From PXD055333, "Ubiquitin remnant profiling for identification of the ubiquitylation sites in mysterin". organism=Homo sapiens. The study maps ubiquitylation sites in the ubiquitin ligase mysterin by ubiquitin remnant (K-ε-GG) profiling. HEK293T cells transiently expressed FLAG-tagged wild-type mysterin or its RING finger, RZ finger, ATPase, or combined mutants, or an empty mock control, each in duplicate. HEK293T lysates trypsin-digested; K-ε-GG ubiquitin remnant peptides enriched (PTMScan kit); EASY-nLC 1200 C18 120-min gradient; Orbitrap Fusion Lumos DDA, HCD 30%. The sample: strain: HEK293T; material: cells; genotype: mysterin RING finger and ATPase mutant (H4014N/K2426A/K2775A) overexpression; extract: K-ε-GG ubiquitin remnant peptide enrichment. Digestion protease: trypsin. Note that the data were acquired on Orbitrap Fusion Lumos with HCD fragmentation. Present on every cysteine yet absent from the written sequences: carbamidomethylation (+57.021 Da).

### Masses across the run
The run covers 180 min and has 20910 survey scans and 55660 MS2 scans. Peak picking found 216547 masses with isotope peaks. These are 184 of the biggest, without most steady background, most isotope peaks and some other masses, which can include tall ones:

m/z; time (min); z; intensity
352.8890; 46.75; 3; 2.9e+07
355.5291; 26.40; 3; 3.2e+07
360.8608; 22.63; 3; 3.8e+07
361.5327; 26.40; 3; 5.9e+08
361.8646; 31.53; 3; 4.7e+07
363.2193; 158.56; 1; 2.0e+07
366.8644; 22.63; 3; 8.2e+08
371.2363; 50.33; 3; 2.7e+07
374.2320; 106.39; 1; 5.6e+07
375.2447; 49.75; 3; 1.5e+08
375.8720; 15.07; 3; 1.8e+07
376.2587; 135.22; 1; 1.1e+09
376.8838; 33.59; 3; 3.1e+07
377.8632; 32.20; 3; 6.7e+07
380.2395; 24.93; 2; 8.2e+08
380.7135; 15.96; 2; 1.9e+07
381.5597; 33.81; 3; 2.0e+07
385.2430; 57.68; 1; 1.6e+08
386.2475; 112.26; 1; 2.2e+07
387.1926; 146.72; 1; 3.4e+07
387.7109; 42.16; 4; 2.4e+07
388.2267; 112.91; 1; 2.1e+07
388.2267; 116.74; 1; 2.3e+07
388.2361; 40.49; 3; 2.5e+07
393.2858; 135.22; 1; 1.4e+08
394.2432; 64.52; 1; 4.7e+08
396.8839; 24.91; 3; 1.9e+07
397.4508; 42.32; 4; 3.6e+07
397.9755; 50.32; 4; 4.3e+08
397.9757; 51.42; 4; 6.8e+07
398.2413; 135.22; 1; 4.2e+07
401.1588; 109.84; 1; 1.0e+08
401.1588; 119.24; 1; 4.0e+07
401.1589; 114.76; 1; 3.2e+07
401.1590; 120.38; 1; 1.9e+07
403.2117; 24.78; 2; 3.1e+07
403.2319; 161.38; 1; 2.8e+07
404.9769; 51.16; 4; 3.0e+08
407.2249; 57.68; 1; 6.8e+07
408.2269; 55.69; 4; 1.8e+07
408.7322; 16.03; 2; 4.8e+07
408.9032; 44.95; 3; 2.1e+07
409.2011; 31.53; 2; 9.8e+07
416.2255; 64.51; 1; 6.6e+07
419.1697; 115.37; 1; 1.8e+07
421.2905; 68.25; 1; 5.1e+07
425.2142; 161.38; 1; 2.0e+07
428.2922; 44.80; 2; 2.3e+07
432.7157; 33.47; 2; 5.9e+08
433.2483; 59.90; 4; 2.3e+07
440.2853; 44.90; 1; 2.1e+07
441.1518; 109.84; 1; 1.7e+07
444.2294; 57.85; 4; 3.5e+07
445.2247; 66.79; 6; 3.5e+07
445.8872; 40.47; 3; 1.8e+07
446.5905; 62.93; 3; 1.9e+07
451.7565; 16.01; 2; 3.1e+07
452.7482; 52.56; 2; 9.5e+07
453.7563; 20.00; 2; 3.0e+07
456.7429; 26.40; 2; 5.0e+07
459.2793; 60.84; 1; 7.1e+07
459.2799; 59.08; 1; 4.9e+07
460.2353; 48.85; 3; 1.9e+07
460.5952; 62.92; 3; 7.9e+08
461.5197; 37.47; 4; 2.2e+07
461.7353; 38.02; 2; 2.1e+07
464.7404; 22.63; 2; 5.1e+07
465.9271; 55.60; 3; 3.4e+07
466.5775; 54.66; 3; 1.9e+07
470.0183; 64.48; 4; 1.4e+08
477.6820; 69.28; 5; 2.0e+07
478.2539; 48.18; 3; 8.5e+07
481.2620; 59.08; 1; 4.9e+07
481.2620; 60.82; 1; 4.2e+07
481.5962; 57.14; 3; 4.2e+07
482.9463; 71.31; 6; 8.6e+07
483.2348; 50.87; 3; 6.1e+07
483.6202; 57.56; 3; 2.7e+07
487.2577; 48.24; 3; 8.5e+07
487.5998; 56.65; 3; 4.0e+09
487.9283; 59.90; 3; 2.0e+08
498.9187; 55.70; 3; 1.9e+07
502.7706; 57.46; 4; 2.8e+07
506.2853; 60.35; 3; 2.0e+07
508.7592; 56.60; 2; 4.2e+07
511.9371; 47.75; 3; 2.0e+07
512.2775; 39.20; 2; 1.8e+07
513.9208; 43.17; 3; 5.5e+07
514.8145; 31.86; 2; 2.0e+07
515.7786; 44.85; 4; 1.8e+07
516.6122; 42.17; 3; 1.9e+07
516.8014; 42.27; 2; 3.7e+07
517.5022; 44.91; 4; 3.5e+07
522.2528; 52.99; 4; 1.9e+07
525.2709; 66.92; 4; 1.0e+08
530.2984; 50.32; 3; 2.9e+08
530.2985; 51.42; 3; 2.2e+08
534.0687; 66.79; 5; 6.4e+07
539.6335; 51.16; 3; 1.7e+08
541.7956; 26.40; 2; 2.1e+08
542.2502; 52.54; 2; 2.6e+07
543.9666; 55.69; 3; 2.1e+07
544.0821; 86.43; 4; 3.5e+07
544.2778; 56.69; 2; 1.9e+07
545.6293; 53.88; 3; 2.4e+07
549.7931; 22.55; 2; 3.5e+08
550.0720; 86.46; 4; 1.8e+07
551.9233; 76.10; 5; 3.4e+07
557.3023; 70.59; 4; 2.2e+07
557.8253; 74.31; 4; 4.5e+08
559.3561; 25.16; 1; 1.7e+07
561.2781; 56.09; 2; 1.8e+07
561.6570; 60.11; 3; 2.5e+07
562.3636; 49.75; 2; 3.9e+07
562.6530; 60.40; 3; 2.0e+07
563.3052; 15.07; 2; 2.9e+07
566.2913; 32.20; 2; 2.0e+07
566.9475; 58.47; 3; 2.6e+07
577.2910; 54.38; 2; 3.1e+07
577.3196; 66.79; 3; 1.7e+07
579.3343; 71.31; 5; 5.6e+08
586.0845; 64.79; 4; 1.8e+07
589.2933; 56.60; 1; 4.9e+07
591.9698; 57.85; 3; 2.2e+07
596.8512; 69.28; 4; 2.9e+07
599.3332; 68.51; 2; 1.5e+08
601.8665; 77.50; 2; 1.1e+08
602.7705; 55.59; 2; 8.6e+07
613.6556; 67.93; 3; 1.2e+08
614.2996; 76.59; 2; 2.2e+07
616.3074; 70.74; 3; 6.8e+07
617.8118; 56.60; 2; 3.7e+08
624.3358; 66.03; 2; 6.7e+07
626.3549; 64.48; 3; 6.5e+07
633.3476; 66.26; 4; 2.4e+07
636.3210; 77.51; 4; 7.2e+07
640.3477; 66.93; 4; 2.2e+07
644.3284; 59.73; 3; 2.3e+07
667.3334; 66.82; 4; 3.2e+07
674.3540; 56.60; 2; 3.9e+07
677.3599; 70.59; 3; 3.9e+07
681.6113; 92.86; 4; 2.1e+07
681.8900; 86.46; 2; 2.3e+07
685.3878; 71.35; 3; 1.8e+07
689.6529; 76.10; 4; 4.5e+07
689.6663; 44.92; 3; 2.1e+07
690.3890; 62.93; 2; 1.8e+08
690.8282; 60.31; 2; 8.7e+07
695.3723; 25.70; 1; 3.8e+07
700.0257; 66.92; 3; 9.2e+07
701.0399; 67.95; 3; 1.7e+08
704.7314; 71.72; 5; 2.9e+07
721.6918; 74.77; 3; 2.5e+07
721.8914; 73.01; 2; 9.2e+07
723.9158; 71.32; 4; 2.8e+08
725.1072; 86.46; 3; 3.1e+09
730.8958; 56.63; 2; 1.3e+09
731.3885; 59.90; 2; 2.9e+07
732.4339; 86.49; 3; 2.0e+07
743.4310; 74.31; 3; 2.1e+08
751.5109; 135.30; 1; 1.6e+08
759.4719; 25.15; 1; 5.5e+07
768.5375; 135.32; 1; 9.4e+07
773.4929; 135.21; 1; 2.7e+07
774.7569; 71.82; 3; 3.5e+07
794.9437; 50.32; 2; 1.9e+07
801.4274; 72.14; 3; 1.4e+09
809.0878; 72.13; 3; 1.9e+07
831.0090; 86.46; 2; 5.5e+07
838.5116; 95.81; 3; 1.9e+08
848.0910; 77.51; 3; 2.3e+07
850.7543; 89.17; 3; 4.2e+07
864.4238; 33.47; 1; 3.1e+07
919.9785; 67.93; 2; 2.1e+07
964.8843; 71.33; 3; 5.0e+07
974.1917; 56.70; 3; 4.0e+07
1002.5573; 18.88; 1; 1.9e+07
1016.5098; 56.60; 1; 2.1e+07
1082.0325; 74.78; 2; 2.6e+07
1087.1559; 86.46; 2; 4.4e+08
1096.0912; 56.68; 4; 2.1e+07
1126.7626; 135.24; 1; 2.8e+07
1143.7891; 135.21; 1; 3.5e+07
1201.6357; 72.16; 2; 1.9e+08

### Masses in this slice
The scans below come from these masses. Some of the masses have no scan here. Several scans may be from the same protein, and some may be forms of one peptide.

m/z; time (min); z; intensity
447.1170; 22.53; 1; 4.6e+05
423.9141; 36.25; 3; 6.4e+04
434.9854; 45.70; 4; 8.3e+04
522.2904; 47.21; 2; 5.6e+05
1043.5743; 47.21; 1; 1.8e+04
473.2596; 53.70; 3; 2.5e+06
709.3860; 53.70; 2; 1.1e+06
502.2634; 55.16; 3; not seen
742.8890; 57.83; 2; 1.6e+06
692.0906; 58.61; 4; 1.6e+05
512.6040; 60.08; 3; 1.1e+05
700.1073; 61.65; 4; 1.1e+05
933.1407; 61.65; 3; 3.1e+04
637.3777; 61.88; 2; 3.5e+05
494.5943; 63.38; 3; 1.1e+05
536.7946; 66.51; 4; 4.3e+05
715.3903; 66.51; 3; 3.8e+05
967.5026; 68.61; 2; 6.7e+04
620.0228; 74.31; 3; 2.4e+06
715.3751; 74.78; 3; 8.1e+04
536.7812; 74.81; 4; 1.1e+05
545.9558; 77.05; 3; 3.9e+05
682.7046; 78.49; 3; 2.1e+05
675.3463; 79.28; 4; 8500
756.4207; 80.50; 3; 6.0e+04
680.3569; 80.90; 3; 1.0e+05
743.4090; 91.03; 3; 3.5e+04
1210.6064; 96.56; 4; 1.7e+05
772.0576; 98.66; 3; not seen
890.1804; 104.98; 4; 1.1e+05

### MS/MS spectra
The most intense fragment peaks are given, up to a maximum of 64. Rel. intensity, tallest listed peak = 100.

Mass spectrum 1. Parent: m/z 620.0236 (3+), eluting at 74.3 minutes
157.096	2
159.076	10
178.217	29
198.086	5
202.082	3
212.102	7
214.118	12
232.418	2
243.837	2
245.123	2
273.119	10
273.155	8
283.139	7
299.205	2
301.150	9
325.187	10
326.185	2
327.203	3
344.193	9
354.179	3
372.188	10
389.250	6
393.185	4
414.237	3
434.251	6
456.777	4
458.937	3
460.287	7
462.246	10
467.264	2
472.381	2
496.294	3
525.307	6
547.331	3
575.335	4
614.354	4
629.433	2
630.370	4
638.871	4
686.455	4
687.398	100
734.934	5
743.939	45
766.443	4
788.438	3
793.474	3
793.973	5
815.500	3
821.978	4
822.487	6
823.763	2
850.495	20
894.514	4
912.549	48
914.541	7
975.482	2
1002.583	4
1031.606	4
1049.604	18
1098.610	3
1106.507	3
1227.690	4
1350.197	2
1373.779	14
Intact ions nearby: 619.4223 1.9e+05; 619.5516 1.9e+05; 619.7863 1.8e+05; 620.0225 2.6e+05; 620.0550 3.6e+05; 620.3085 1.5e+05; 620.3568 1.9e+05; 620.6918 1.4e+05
Proposed peptides:
- K[+114.0429]EIKQLKQVIETMR: doubtful
Fragment assignments:
157.096	2	unknown
159.076	10	unknown
178.217	29	unknown
198.086	5	unknown
202.082	3	unknown
212.102	7	unknown
214.118	12	unknown
232.418	2	unknown
243.837	2	unknown
245.123	2	unknown
273.119	10	unknown
273.155	8	unknown
283.139	7	unknown
299.205	2	unknown
301.150	9	unknown
325.187	10	unknown
326.185	2	unknown
327.203	3	unknown
344.193	9	a2
354.179	3	b2-H2O
372.188	10	b2
389.250	6	unknown
393.185	4	unknown
414.237	3	unknown
434.251	6	unknown
456.777	4	unknown
458.937	3	unknown
460.287	7	unknown
462.246	10	unknown
467.264	2	b3-H2O
472.381	2	unknown
496.294	3	y12+++
525.307	6	unknown
547.331	3	b8-NH3++
575.335	4	unknown
614.354	4	precursor-NH3+++
629.433	2	unknown
630.370	4	unknown
638.871	4	unknown
686.455	4	unknown
687.398	100	y11++
734.934	5	y12-H2O++
743.939	45	y12++
766.443	4	unknown
788.438	3	unknown
793.474	3	unknown
793.973	5	unknown
815.500	3	unknown
821.978	4	unknown
822.487	6	unknown
823.763	2	unknown
850.495	20	unknown
894.514	4	unknown
912.549	48	unknown
914.541	7	unknown
975.482	2	unknown
1002.583	4	unknown
1031.606	4	unknown
1049.604	18	unknown
1098.610	3	unknown
1106.507	3	unknown
1227.690	4	y10-H2O
1350.197	2	unknown
1373.779	14	y11

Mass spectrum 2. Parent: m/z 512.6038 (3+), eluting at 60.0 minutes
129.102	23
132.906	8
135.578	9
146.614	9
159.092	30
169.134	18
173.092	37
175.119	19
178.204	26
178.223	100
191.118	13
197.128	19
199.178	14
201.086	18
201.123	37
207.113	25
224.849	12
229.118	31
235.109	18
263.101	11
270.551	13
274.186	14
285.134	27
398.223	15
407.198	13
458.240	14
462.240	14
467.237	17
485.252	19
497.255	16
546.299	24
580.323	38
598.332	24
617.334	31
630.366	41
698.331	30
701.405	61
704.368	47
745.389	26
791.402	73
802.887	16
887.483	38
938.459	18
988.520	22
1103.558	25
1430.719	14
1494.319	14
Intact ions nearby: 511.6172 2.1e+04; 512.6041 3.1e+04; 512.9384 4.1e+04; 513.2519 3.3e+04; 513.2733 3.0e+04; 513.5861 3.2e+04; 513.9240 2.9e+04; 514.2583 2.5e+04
Proposed peptides:
- HFLSIFSSAK[+114.0429]ER: confident
Fragment assignments:
129.102	23	unknown
132.906	8	unknown
135.578	9	unknown
146.614	9	unknown
159.092	30	unknown
169.134	18	unknown
173.092	37	unknown
175.119	19	y1
178.204	26	unknown
178.223	100	unknown
191.118	13	unknown
197.128	19	unknown
199.178	14	unknown
201.086	18	unknown
201.123	37	unknown
207.113	25	unknown
224.849	12	unknown
229.118	31	unknown
235.109	18	unknown
263.101	11	unknown
270.551	13	unknown
274.186	14	unknown
285.134	27	b2
398.223	15	b3
407.198	13	unknown
458.240	14	unknown
462.240	14	unknown
467.237	17	b4-H2O
485.252	19	b4
497.255	16	unknown
546.299	24	y3
580.323	38	b5-H2O
598.332	24	b5
617.334	31	y4
630.366	41	unknown
698.331	30	unknown
701.405	61	unknown
704.368	47	y5
745.389	26	b6
791.402	73	y6
802.887	16	unknown
887.483	38	unknown
938.459	18	y7
988.520	22	unknown
1103.558	25	unknown
1430.719	14	unknown
1494.319	14	unknown

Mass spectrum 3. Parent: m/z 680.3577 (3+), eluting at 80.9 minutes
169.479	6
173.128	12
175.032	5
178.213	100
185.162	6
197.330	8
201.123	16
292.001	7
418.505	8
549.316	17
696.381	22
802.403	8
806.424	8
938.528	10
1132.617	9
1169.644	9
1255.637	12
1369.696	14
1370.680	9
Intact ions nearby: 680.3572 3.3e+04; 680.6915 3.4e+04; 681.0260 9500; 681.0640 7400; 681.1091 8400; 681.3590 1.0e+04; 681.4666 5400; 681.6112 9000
Proposed peptides:
- VTLDLQNSTEK[+114.0429]FGGFLR: fairly confident
Fragment assignments:
169.479	6	unknown
173.128	12	a2
175.032	5	unknown
178.213	100	unknown
185.162	6	unknown
197.330	8	unknown
201.123	16	b2
292.001	7	unknown
418.505	8	unknown
549.316	17	y5
696.381	22	y6
802.403	8	unknown
806.424	8	unknown
938.528	10	y7
1132.617	9	unknown
1169.644	9	unknown
1255.637	12	y10
1369.696	14	y11
1370.680	9	unknown

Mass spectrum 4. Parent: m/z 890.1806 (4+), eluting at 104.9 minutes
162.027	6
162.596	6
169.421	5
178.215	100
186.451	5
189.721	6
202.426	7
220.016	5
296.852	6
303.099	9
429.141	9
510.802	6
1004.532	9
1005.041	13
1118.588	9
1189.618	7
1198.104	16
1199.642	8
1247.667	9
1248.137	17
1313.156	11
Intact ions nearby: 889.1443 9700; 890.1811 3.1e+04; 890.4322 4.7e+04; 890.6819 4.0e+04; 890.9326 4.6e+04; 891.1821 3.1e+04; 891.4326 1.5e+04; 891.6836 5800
Proposed peptides:
- [+42.0106]-MEGCVSNLMVCNLAYSGKLEELK[+114.0429]ESILADK: doubtful
- [+42.0106]-MEGCVSNLMVCNLAYSGK[+114.0429]LEELKESILADK: doubtful
The peaks do not settle the modification site.
Fragment assignments for the first candidate:
162.027	6	unknown
162.596	6	unknown
169.421	5	unknown
178.215	100	unknown
186.451	5	unknown
189.721	6	unknown
202.426	7	unknown
220.016	5	unknown
296.852	6	unknown
303.099	9	b2
429.141	9	unknown
510.802	6	unknown
1004.532	9	y17++
1005.041	13	y17++ isotope
1118.588	9	unknown
1189.618	7	unknown
1198.104	16	y20++
1199.642	8	unknown
1247.667	9	unknown
1248.137	17	unknown
1313.156	11	y22++

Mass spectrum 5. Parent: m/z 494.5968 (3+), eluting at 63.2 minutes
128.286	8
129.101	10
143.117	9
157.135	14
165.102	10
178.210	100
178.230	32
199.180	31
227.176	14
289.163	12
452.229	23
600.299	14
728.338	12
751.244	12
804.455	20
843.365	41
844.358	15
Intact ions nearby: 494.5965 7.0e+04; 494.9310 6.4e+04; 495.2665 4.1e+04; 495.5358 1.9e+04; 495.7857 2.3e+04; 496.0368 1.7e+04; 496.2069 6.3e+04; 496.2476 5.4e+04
Proposed peptides:
- IIGLK[+114.0429]DEFYNR: confident
Fragment assignments:
128.286	8	unknown
129.101	10	unknown
143.117	9	unknown
157.135	14	unknown
165.102	10	unknown
178.210	100	unknown
178.230	32	unknown
199.180	31	a2
227.176	14	b2
289.163	12	y2
452.229	23	y3
600.299	14	int(LK[+114.0429]DE)
728.338	12	y5
751.244	12	unknown
804.455	20	unknown
843.365	41	y6
844.358	15	unknown

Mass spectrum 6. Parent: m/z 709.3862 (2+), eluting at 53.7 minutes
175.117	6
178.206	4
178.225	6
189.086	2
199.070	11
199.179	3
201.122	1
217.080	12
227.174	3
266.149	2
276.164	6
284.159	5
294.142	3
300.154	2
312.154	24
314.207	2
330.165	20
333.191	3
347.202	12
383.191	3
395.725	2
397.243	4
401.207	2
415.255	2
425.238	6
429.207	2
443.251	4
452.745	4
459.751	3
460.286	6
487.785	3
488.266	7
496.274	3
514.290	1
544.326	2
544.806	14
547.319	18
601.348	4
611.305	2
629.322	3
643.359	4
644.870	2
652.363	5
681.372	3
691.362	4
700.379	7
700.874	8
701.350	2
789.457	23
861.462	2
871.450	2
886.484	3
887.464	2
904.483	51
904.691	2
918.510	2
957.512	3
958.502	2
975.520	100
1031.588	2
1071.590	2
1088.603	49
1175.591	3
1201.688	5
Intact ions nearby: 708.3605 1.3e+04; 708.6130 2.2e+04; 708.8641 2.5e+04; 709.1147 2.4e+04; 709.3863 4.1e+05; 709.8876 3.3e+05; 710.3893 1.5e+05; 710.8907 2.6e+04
Proposed peptides:
- ESILADK[+114.0429]SLATR: confident
Fragment assignments:
175.117	6	y1
178.206	4	unknown
178.225	6	unknown
189.086	2	a2
199.070	11	b2-H2O
199.179	3	int(IL-CO)
201.122	1	int(SI)
217.080	12	b2
227.174	3	int(IL)
266.149	2	unknown
276.164	6	y2
284.159	5	unknown
294.142	3	unknown
300.154	2	int(LAD)
312.154	24	b3-H2O
314.207	2	int(SIL)
330.165	20	b3
333.191	3	unknown
347.202	12	y3
383.191	3	unknown
395.725	2	unknown
397.243	4	unknown
401.207	2	unknown
415.255	2	a4
425.238	6	b4-H2O
429.207	2	int(ADK[+114.0429])
443.251	4	b4
452.745	4	y7++
459.751	3	unknown
460.286	6	y4
487.785	3	unknown
488.266	7	y8++
496.274	3	b5-H2O
514.290	1	b5
544.326	2	unknown
544.806	14	y9++
547.319	18	y5
601.348	4	y10++
611.305	2	b6-H2O
629.322	3	unknown
643.359	4	unknown
644.870	2	y11++
652.363	5	unknown
681.372	3	unknown
691.362	4	unknown
700.379	7	precursor-H2O++
700.874	8	precursor-NH3++
701.350	2	unknown
789.457	23	y6
861.462	2	unknown
871.450	2	b7
886.484	3	unknown
887.464	2	y7-NH3
904.483	51	y7
904.691	2	unknown
918.510	2	unknown
957.512	3	y8-H2O
958.502	2	unknown
975.520	100	y8
1031.588	2	unknown
1071.590	2	unknown
1088.603	49	y9
1175.591	3	unknown
1201.688	5	y10

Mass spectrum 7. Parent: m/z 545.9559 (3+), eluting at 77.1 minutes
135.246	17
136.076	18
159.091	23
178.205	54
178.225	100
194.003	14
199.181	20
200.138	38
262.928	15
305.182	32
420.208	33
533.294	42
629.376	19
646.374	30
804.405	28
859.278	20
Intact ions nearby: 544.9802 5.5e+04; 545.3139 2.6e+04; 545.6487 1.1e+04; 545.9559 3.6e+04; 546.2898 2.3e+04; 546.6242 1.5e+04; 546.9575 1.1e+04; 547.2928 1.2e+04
Proposed peptides:
- VFVHYTGWLLDGTK: fairly confident
Fragment assignments:
135.246	17	unknown
136.076	18	immonium Y
159.091	23	immonium W
178.205	54	unknown
178.225	100	unknown
194.003	14	unknown
199.181	20	unknown
200.138	38	unknown
262.928	15	unknown
305.182	32	y3
420.208	33	y4
533.294	42	y5
629.376	19	unknown
646.374	30	y6
804.405	28	b7
859.278	20	unknown

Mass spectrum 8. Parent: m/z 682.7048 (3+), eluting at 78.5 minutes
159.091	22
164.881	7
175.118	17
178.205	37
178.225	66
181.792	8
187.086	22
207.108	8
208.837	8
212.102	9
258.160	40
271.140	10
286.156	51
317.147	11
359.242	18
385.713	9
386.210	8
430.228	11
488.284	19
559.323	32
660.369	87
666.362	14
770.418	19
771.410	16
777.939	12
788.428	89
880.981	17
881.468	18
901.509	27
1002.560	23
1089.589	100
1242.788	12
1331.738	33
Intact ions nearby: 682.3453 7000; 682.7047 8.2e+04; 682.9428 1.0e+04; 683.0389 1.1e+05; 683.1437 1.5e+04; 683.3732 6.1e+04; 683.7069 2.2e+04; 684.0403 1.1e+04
Proposed peptides:
- VWTSQLK[+114.0429]STIQTAEALR: confident
Fragment assignments:
159.091	22	immonium W
164.881	7	unknown
175.118	17	y1
178.205	37	unknown
178.225	66	unknown
181.792	8	unknown
187.086	22	unknown
207.108	8	unknown
208.837	8	unknown
212.102	9	unknown
258.160	40	a2
271.140	10	unknown
286.156	51	b2
317.147	11	int(TSQ)
359.242	18	y3
385.713	9	y7-H2O++
386.210	8	y7-NH3++
430.228	11	int(TSQL)
488.284	19	y4
559.323	32	y5
660.369	87	y6
666.362	14	y11++
770.418	19	y7-H2O
771.410	16	y7-NH3
777.939	12	y13-H2O++
788.428	89	y7
880.981	17	y15++
881.468	18	unknown
901.509	27	y8
1002.560	23	y9
1089.589	100	y10
1242.788	12	unknown
1331.738	33	y11

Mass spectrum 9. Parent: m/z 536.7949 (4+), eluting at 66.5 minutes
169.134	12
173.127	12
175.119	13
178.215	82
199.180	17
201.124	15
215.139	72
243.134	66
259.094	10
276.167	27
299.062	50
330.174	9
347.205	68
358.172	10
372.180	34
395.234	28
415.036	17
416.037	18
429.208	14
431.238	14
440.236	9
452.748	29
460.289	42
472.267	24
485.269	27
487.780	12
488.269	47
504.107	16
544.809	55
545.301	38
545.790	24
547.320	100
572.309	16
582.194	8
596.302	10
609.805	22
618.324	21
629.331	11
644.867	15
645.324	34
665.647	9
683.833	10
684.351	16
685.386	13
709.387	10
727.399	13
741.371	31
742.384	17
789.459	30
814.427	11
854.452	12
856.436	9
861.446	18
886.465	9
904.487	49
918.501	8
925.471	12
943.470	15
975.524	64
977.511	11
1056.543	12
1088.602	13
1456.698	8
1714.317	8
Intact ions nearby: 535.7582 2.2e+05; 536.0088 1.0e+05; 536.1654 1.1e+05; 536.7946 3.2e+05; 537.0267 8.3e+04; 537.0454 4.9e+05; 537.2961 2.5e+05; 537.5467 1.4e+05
Relative to scan 6, this peptide measures about 726.39 Da heavier. Recurring here: that scan's y6, y7, y7++, y8, y8++, y9, y9++ and y11++. Shifted by that mass: that scan's b2 to 943.470 (b7 here).
Proposed peptides:
- LEELK[+114.0429]ESILADK[+114.0429]SLATR: fairly confident
Fragment assignments:
169.134	12	unknown
173.127	12	int(SI-CO)
175.119	13	y1
178.215	82	unknown
199.180	17	unknown
201.124	15	int(SI)
215.139	72	a2
243.134	66	b2
259.094	10	int(EE)
276.167	27	y2
299.062	50	unknown
330.174	9	y3-NH3
347.205	68	y3
358.172	10	int(DK[+114.0429])
372.180	34	b3
395.234	28	y6++
415.036	17	unknown
416.037	18	unknown
429.208	14	int(ADK[+114.0429])
431.238	14	unknown
440.236	9	unknown
452.748	29	y7++
460.289	42	y4
472.267	24	unknown
485.269	27	b4
487.780	12	unknown
488.269	47	y8++
504.107	16	unknown
544.809	55	y9++
545.301	38	unknown
545.790	24	unknown
547.320	100	y5
572.309	16	unknown
582.194	8	unknown
596.302	10	unknown
609.805	22	unknown
618.324	21	unknown
629.331	11	unknown
644.867	15	y11++
645.324	34	unknown
665.647	9	unknown
683.833	10	unknown
684.351	16	unknown
685.386	13	unknown
709.387	10	y12++
727.399	13	b5
741.371	31	unknown
742.384	17	unknown
789.459	30	y6
814.427	11	unknown
854.452	12	unknown
856.436	9	b6
861.446	18	unknown
886.465	9	y7-H2O
904.487	49	y7
918.501	8	unknown
925.471	12	b7-H2O
943.470	15	b7
975.524	64	y8
977.511	11	unknown
1056.543	12	unknown
1088.602	13	y9
1456.698	8	unknown
1714.317	8	unknown

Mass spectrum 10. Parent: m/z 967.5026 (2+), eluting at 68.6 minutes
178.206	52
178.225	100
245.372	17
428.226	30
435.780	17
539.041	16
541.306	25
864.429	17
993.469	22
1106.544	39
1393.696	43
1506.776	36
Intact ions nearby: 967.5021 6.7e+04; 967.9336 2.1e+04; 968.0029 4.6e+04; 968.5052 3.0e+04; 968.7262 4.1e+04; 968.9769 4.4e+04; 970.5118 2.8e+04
Proposed peptides:
- NAK[+114.0429]ISSLLEEQFQQGK: fairly confident
Fragment assignments:
178.206	52	unknown
178.225	100	unknown
245.372	17	unknown
428.226	30	b3
435.780	17	unknown
539.041	16	unknown
541.306	25	b4
864.429	17	y7
993.469	22	y8
1106.544	39	y9
1393.696	43	y12
1506.776	36	y13

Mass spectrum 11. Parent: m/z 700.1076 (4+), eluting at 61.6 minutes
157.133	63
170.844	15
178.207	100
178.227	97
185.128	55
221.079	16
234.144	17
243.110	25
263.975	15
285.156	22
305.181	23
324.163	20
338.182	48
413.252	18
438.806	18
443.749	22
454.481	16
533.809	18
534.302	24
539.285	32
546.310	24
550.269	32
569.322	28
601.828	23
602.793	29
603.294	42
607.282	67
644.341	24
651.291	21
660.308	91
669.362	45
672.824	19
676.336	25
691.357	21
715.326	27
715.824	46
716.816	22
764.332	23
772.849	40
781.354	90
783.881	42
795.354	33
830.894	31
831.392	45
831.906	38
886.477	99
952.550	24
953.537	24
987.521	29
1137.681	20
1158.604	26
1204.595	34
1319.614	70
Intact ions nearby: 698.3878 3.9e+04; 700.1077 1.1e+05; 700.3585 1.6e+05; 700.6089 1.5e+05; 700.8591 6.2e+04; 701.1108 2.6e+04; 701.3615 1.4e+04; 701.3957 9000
Proposed peptides:
- ALLGK[+114.0429]GAQVNAVNQN[+0.9840]GCTPLHYAASK: fairly confident
Fragment assignments:
157.133	63	a2
170.844	15	unknown
178.207	100	unknown
178.227	97	unknown
185.128	55	b2
221.079	16	unknown
234.144	17	y2
243.110	25	int(NQ)
263.975	15	unknown
285.156	22	int(VNA)
305.181	23	y3
324.163	20	unknown
338.182	48	unknown
413.252	18	int(LGK[+114.0429])
438.806	18	unknown
443.749	22	y8++
454.481	16	unknown
533.809	18	b10++
534.302	24	unknown
539.285	32	y5
546.310	24	unknown
550.269	32	unknown
569.322	28	b11++
601.828	23	unknown
602.793	29	y11++
603.294	42	y11++ isotope
607.282	67	unknown
644.341	24	unknown
651.291	21	y12-H2O++
660.308	91	y12++
669.362	45	unknown
672.824	19	unknown
676.336	25	y6
691.357	21	unknown
715.326	27	y13-H2O++
715.824	46	y13-NH3++
716.816	22	unknown
764.332	23	unknown
772.849	40	y14-NH3++
781.354	90	y14++
783.881	42	unknown
795.354	33	unknown
830.894	31	y15++
831.392	45	y15++ isotope
831.906	38	unknown
886.477	99	y8
952.550	24	b9
953.537	24	unknown
987.521	29	y9
1137.681	20	unknown
1158.604	26	unknown
1204.595	34	y11
1319.614	70	y12

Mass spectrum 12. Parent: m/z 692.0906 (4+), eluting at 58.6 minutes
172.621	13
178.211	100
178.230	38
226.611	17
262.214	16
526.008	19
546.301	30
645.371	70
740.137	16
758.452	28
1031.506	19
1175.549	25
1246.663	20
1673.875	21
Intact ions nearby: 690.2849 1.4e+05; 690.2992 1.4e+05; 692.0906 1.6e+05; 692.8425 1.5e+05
Proposed peptides:
- AKESWEMNSEEKLEQSTIVK[+114.0429]ER: tentative
Fragment assignments:
172.621	13	unknown
178.211	100	unknown
178.230	38	unknown
226.611	17	unknown
262.214	16	unknown
526.008	19	unknown
546.301	30	y3
645.371	70	y4
740.137	16	unknown
758.452	28	y5
1031.506	19	unknown
1175.549	25	y18++
1246.663	20	unknown
1673.875	21	unknown

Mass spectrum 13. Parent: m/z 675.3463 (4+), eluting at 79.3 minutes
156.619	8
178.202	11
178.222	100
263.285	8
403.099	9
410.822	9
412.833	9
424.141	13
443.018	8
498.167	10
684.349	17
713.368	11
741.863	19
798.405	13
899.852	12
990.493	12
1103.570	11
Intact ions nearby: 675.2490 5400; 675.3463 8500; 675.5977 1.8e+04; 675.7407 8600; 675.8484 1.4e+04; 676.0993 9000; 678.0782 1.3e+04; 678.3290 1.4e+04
Proposed peptides:
- VFVHYTGWLLDGTK[+114.0429]FDSSLDRK: tentative
- VFVHYTGWLLDGTKFDSSLDRK[+114.0429]: doubtful
The peaks do not settle the modification site.
Fragment assignments for the first candidate:
156.619	8	unknown
178.202	11	unknown
178.222	100	unknown
263.285	8	unknown
403.099	9	unknown
410.822	9	unknown
412.833	9	unknown
424.141	13	unknown
443.018	8	unknown
498.167	10	unknown
684.349	17	y11++
713.368	11	unknown
741.863	19	y12++
798.405	13	y13++
899.852	12	unknown
990.493	12	b8
1103.570	11	b9

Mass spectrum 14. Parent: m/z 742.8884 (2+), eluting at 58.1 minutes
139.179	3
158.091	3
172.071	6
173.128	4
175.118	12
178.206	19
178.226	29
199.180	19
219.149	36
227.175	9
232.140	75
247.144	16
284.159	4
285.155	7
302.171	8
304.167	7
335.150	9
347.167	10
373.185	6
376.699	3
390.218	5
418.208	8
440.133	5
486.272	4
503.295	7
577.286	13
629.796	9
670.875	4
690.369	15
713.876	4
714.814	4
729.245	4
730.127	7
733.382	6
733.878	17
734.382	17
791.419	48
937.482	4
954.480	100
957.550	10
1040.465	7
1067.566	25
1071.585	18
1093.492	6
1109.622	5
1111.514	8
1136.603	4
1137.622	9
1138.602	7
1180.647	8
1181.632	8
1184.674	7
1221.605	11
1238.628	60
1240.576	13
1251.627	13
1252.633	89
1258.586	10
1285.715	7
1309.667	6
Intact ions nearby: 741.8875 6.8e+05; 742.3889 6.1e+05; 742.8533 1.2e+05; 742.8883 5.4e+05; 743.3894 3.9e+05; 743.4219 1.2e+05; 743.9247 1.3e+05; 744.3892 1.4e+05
Proposed peptides:
- FVGNIYTLK[+114.0429]CR: confident
Fragment assignments:
139.179	3	unknown
158.091	3	y1-NH3
172.071	6	int(GN)
173.128	4	unknown
175.118	12	y1
178.206	19	unknown
178.226	29	unknown
199.180	19	unknown
219.149	36	a2
227.175	9	unknown
232.140	75	unknown
247.144	16	b2
284.159	4	unknown
285.155	7	int(GNI)
302.171	8	unknown
304.167	7	b3
335.150	9	y2
347.167	10	unknown
373.185	6	unknown
376.699	3	unknown
390.218	5	unknown
418.208	8	b4
440.133	5	unknown
486.272	4	unknown
503.295	7	unknown
577.286	13	y3
629.796	9	unknown
670.875	4	unknown
690.369	15	y4
713.876	4	unknown
714.814	4	unknown
729.245	4	unknown
730.127	7	unknown
733.382	6	unknown
733.878	17	precursor-H2O++
734.382	17	precursor-H2O++ isotope
791.419	48	y5
937.482	4	unknown
954.480	100	y6
957.550	10	unknown
1040.465	7	unknown
1067.566	25	y7
1071.585	18	unknown
1093.492	6	unknown
1109.622	5	unknown
1111.514	8	unknown
1136.603	4	unknown
1137.622	9	unknown
1138.602	7	unknown
1180.647	8	unknown
1181.632	8	unknown
1184.674	7	unknown
1221.605	11	y9-NH3
1238.628	60	y9
1240.576	13	unknown
1251.627	13	unknown
1252.633	89	unknown
1258.586	10	unknown
1285.715	7	unknown
1309.667	6	unknown

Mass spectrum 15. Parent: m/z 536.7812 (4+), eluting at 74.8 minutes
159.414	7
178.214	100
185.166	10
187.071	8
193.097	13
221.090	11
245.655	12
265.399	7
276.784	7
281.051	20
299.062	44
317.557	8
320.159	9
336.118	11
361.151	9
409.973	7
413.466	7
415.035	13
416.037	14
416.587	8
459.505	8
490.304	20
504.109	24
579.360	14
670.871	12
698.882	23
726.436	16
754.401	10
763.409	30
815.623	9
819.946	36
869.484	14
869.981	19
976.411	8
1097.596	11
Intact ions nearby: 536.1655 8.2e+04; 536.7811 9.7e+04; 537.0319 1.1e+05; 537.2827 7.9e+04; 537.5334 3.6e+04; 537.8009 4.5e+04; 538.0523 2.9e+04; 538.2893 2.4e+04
Proposed peptides:
- ADGYVLEGK[+114.0429]ELEFYLRK: confident
Fragment assignments:
159.414	7	unknown
178.214	100	unknown
185.166	10	unknown
187.071	8	b2
193.097	13	unknown
221.090	11	unknown
245.655	12	unknown
265.399	7	unknown
276.784	7	unknown
281.051	20	unknown
299.062	44	unknown
317.557	8	unknown
320.159	9	int(GYV)
336.118	11	int(DGY)
361.151	9	unknown
409.973	7	unknown
413.466	7	unknown
415.035	13	unknown
416.037	14	unknown
416.587	8	unknown
459.505	8	unknown
490.304	20	unknown
504.109	24	unknown
579.360	14	y4
670.871	12	unknown
698.882	23	y10++
726.436	16	y5
754.401	10	y11-H2O++
763.409	30	y11++
815.623	9	unknown
819.946	36	y12++
869.484	14	y13++
869.981	19	y13++ isotope
976.411	8	unknown
1097.596	11	y8

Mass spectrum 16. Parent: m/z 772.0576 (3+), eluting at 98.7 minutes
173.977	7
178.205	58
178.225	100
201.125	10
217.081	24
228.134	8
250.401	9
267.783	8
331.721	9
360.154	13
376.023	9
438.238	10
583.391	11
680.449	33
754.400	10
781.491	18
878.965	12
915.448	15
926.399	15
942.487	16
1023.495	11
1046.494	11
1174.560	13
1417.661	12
Proposed peptides:
- SEIDLVQIK[+114.0429]QMFAQMYQK: fairly confident
Fragment assignments:
173.977	7	unknown
178.205	58	unknown
178.225	100	unknown
201.125	10	unknown
217.081	24	b2
228.134	8	unknown
250.401	9	unknown
267.783	8	unknown
331.721	9	unknown
360.154	13	unknown
376.023	9	unknown
438.238	10	y3
583.391	11	unknown
680.449	33	unknown
754.400	10	unknown
781.491	18	unknown
878.965	12	y13++
915.448	15	y7
926.399	15	unknown
942.487	16	unknown
1023.495	11	unknown
1046.494	11	y8
1174.560	13	y9
1417.661	12	unknown

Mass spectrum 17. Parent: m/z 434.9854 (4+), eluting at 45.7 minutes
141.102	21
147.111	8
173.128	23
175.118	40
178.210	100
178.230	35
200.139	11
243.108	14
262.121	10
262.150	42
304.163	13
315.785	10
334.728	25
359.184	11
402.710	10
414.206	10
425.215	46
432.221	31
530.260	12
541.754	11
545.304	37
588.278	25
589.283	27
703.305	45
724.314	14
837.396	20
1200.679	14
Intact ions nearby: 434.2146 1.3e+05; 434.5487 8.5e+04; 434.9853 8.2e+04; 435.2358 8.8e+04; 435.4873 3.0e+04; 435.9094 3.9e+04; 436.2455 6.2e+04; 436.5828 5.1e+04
Proposed peptides:
- GAHHYTGLLK[+114.0429]LQER: fairly confident
Fragment assignments:
141.102	21	unknown
147.111	8	unknown
173.128	23	unknown
175.118	40	y1
178.210	100	unknown
178.230	35	unknown
200.139	11	unknown
243.108	14	unknown
262.121	10	unknown
262.150	42	unknown
304.163	13	y2
315.785	10	unknown
334.728	25	unknown
359.184	11	unknown
402.710	10	unknown
414.206	10	y3-H2O
425.215	46	unknown
432.221	31	y3
530.260	12	unknown
541.754	11	unknown
545.304	37	y4
588.278	25	unknown
589.283	27	unknown
703.305	45	unknown
724.314	14	b7
837.396	20	b8
1200.679	14	unknown

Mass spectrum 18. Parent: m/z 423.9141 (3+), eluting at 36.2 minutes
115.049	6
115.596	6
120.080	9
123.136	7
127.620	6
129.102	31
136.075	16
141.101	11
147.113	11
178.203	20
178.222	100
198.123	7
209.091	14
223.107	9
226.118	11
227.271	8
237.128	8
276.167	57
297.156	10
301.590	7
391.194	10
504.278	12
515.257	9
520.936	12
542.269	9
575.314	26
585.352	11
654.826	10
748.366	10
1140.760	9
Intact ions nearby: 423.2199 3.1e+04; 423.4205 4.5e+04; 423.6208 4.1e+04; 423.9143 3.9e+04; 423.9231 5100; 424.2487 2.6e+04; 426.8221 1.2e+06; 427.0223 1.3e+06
Proposed peptides:
- NKPLK[+114.0429]ALDTR: fairly confident
Fragment assignments:
115.049	6	unknown
115.596	6	unknown
120.080	9	unknown
123.136	7	unknown
127.620	6	unknown
129.102	31	unknown
136.075	16	unknown
141.101	11	unknown
147.113	11	unknown
178.203	20	unknown
178.222	100	unknown
198.123	7	unknown
209.091	14	unknown
223.107	9	unknown
226.118	11	b2-NH3
227.271	8	unknown
237.128	8	unknown
276.167	57	y2
297.156	10	unknown
301.590	7	unknown
391.194	10	y3
504.278	12	y4
515.257	9	unknown
520.936	12	unknown
542.269	9	unknown
575.314	26	y5
585.352	11	unknown
654.826	10	unknown
748.366	10	unknown
1140.760	9	unknown

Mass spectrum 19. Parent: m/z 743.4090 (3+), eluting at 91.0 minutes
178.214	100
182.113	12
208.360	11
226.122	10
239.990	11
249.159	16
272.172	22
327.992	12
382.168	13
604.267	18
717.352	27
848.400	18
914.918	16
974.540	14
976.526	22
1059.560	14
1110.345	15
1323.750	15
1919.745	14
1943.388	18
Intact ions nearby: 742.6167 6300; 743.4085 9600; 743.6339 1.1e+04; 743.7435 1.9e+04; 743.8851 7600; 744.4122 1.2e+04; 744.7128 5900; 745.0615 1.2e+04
Proposed peptides:
- YIPQVK[+114.0429]TPLLLMLGQEDR: tentative
Fragment assignments:
178.214	100	unknown
182.113	12	unknown
208.360	11	unknown
226.122	10	unknown
239.990	11	unknown
249.159	16	a2
272.172	22	unknown
327.992	12	unknown
382.168	13	unknown
604.267	18	y5
717.352	27	y6
848.400	18	y7
914.918	16	unknown
974.540	14	unknown
976.526	22	y16++
1059.560	14	unknown
1110.345	15	unknown
1323.750	15	unknown
1919.745	14	unknown
1943.388	18	unknown

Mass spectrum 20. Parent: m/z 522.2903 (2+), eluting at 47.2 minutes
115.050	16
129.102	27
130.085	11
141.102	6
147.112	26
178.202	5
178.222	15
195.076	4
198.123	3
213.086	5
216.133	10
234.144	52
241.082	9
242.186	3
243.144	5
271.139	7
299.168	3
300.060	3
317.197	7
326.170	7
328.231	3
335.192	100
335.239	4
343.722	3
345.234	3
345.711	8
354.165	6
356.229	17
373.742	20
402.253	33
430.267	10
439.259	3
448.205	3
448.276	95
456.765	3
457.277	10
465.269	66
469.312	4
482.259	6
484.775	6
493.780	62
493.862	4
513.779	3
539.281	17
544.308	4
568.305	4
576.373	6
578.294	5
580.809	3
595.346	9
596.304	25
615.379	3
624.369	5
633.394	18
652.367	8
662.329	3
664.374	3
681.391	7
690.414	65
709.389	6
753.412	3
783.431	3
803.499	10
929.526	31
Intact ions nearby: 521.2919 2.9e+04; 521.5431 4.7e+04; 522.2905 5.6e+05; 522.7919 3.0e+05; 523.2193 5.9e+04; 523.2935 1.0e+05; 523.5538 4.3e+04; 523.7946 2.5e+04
Proposed peptides:
- [-17.0265]-QEIK[+114.0429]ITSK: confident
Fragment assignments:
115.050	16	unknown
129.102	27	y1-H2O
130.085	11	y1-NH3
141.102	6	unknown
147.112	26	y1
178.202	5	unknown
178.222	15	unknown
195.076	4	unknown
198.123	3	unknown
213.086	5	a2
216.133	10	y2-H2O
234.144	52	y2
241.082	9	b2
242.186	3	unknown
243.144	5	unknown
271.139	7	unknown
299.168	3	unknown
300.060	3	unknown
317.197	7	unknown
326.170	7	a3
328.231	3	unknown
335.192	100	y3
335.239	4	unknown
343.722	3	unknown
345.234	3	unknown
345.711	8	y5++
354.165	6	b3
356.229	17	int(IK[+114.0429])
373.742	20	unknown
402.253	33	y6++
430.267	10	y4-H2O
439.259	3	unknown
448.205	3	unknown
448.276	95	y4
456.765	3	unknown
457.277	10	int(K[+114.0429]IT)
465.269	66	unknown
469.312	4	int(IK[+114.0429]I)
482.259	6	unknown
484.775	6	unknown
493.780	62	unknown
493.862	4	unknown
513.779	3	precursor-NH3++
539.281	17	unknown
544.308	4	int(K[+114.0429]ITS)
568.305	4	a4
576.373	6	unknown
578.294	5	b4-H2O
580.809	3	unknown
595.346	9	unknown
596.304	25	b4
615.379	3	unknown
624.369	5	unknown
633.394	18	unknown
652.367	8	unknown
662.329	3	unknown
664.374	3	unknown
681.391	7	a5
690.414	65	y5
709.389	6	b5
753.412	3	unknown
783.431	3	unknown
803.499	10	y6
929.526	31	unknown

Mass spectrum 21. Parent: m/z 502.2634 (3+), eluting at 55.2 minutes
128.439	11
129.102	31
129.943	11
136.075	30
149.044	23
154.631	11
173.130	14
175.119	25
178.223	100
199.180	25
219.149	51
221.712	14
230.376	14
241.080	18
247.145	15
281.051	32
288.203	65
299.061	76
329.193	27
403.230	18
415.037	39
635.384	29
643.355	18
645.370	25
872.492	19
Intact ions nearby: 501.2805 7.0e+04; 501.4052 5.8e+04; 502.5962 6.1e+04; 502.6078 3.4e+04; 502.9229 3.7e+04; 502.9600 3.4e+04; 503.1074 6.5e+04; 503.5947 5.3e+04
Proposed peptides:
- FVEEQNLK[+114.0429]DLR: confident
Fragment assignments:
128.439	11	unknown
129.102	31	unknown
129.943	11	unknown
136.075	30	unknown
149.044	23	unknown
154.631	11	unknown
173.130	14	unknown
175.119	25	y1
178.223	100	unknown
199.180	25	unknown
219.149	51	a2
221.712	14	unknown
230.376	14	unknown
241.080	18	unknown
247.145	15	b2
281.051	32	unknown
288.203	65	y2
299.061	76	unknown
329.193	27	unknown
403.230	18	y3
415.037	39	unknown
635.384	29	unknown
643.355	18	unknown
645.370	25	y4
872.492	19	y6

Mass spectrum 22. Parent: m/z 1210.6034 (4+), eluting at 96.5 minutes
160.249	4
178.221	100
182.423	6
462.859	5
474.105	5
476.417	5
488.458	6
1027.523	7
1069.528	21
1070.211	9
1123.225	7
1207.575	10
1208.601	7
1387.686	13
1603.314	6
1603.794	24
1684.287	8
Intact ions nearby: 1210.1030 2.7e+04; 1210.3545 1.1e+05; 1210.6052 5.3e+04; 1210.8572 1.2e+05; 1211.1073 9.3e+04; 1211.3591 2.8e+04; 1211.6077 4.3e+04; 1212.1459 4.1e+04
Proposed peptides: not identified

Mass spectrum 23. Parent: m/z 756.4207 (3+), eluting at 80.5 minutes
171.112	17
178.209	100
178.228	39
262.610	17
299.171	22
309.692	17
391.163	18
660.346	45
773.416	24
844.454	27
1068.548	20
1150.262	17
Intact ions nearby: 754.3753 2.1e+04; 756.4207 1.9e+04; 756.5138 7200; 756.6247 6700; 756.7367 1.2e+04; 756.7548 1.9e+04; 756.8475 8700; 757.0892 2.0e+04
Proposed peptides:
- LGQLNIDISNIK[+114.0429]AIGVSNQR: fairly confident
Fragment assignments:
171.112	17	b2
178.209	100	unknown
178.228	39	unknown
262.610	17	unknown
299.171	22	b3
309.692	17	unknown
391.163	18	unknown
660.346	45	y6
773.416	24	y7
844.454	27	y8
1068.548	20	b10
1150.262	17	unknown

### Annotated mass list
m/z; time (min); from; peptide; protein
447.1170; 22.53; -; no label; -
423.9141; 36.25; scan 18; NKPLK[+114.0429]ALDTR; HTT
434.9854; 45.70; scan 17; GAHHYTGLLK[+114.0429]LQER; HTT
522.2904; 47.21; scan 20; [-17.0265]-QEIK[+114.0429]ITSK; OSBP
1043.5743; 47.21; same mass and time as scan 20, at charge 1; [-17.0265]-QEIK[+114.0429]ITSK; OSBP
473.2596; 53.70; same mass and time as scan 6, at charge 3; ESILADK[+114.0429]SLATR; PSMD10
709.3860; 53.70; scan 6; ESILADK[+114.0429]SLATR; PSMD10
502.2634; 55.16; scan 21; FVEEQNLK[+114.0429]DLR; PFKFB3
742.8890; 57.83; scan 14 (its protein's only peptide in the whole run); FVGNIYTLK[+114.0429]CR; WIZ (rests on one peptide)
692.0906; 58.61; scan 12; AKESWEMNSEEKLEQSTIVK[+114.0429]ER (uncertain); FKBP4, if the peptide is right
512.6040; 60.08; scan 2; HFLSIFSSAK[+114.0429]ER; BBS10
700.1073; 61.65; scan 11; ALLGK[+114.0429]GAQVNAVNQN[+0.9840]GCTPLHYAASK; PSMD10
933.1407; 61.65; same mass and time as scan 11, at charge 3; ALLGK[+114.0429]GAQVNAVNQN[+0.9840]GCTPLHYAASK; PSMD10
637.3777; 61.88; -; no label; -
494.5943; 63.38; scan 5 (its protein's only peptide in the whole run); IIGLK[+114.0429]DEFYNR; PPP4R3A (or a close relative) (rests on one peptide)
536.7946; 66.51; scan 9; LEELK[+114.0429]ESILADK[+114.0429]SLATR; PSMD10
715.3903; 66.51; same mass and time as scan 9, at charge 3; LEELK[+114.0429]ESILADK[+114.0429]SLATR; PSMD10
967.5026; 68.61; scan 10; NAK[+114.0429]ISSLLEEQFQQGK; RPS8
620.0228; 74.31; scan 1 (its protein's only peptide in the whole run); K[+114.0429]EIKQLKQVIETMR (only a guess); SYBU, if the peptide is right (rests on one peptide)
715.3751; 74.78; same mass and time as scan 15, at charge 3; ADGYVLEGK[+114.0429]ELEFYLRK; RPS8
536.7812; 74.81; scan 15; ADGYVLEGK[+114.0429]ELEFYLRK; RPS8
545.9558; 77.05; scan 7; VFVHYTGWLLDGTK; FKBP4
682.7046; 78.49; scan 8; VWTSQLK[+114.0429]STIQTAEALR; PFKFB3
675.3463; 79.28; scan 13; VFVHYTGWLLDGTK[+114.0429]FDSSLDRK (uncertain); FKBP4, if the peptide is right
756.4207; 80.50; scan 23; LGQLNIDISNIK[+114.0429]AIGVSNQR; GK
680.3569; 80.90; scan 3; VTLDLQNSTEK[+114.0429]FGGFLR; HTT
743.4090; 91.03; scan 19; YIPQVK[+114.0429]TPLLLMLGQEDR (uncertain); APEH, if the peptide is right
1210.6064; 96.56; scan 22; no label; -
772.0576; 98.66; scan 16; SEIDLVQIK[+114.0429]QMFAQMYQK; ANXA7
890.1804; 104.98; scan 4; [+42.0106]-MEGCVSNLMVCNLAYSGKLEELK[+114.0429]ESILADK (only a guess); PSMD10, if the peptide is right

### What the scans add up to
- Scans 3, 17 and 18: 3 peptides of Huntingtin (HTT, P42858). These scans cover residues 893-906, 1252-1268 and 2533-2542 of its 3142 residues.
- Scans 6, 9 and 11: 3 peptides of 26S proteasome non-ATPase regulatory subunit 10 (PSMD10, O75832). These scans cover residues 19-35 and 91-116 of its 226 residues. Scan 4 may belong here too.
- Scans 8 and 21: 2 peptides of 6-phosphofructo-2-kinase/fructose-2,6-bisphosphatase 3 (PFKFB3, Q16875). These scans cover residues 285-312 of its 520 residues.
- Scans 10 and 15: 2 peptides of Small ribosomal subunit protein eS8 (RPS8, P62241). These scans cover residues 155-170 and 185-201 of its 208 residues.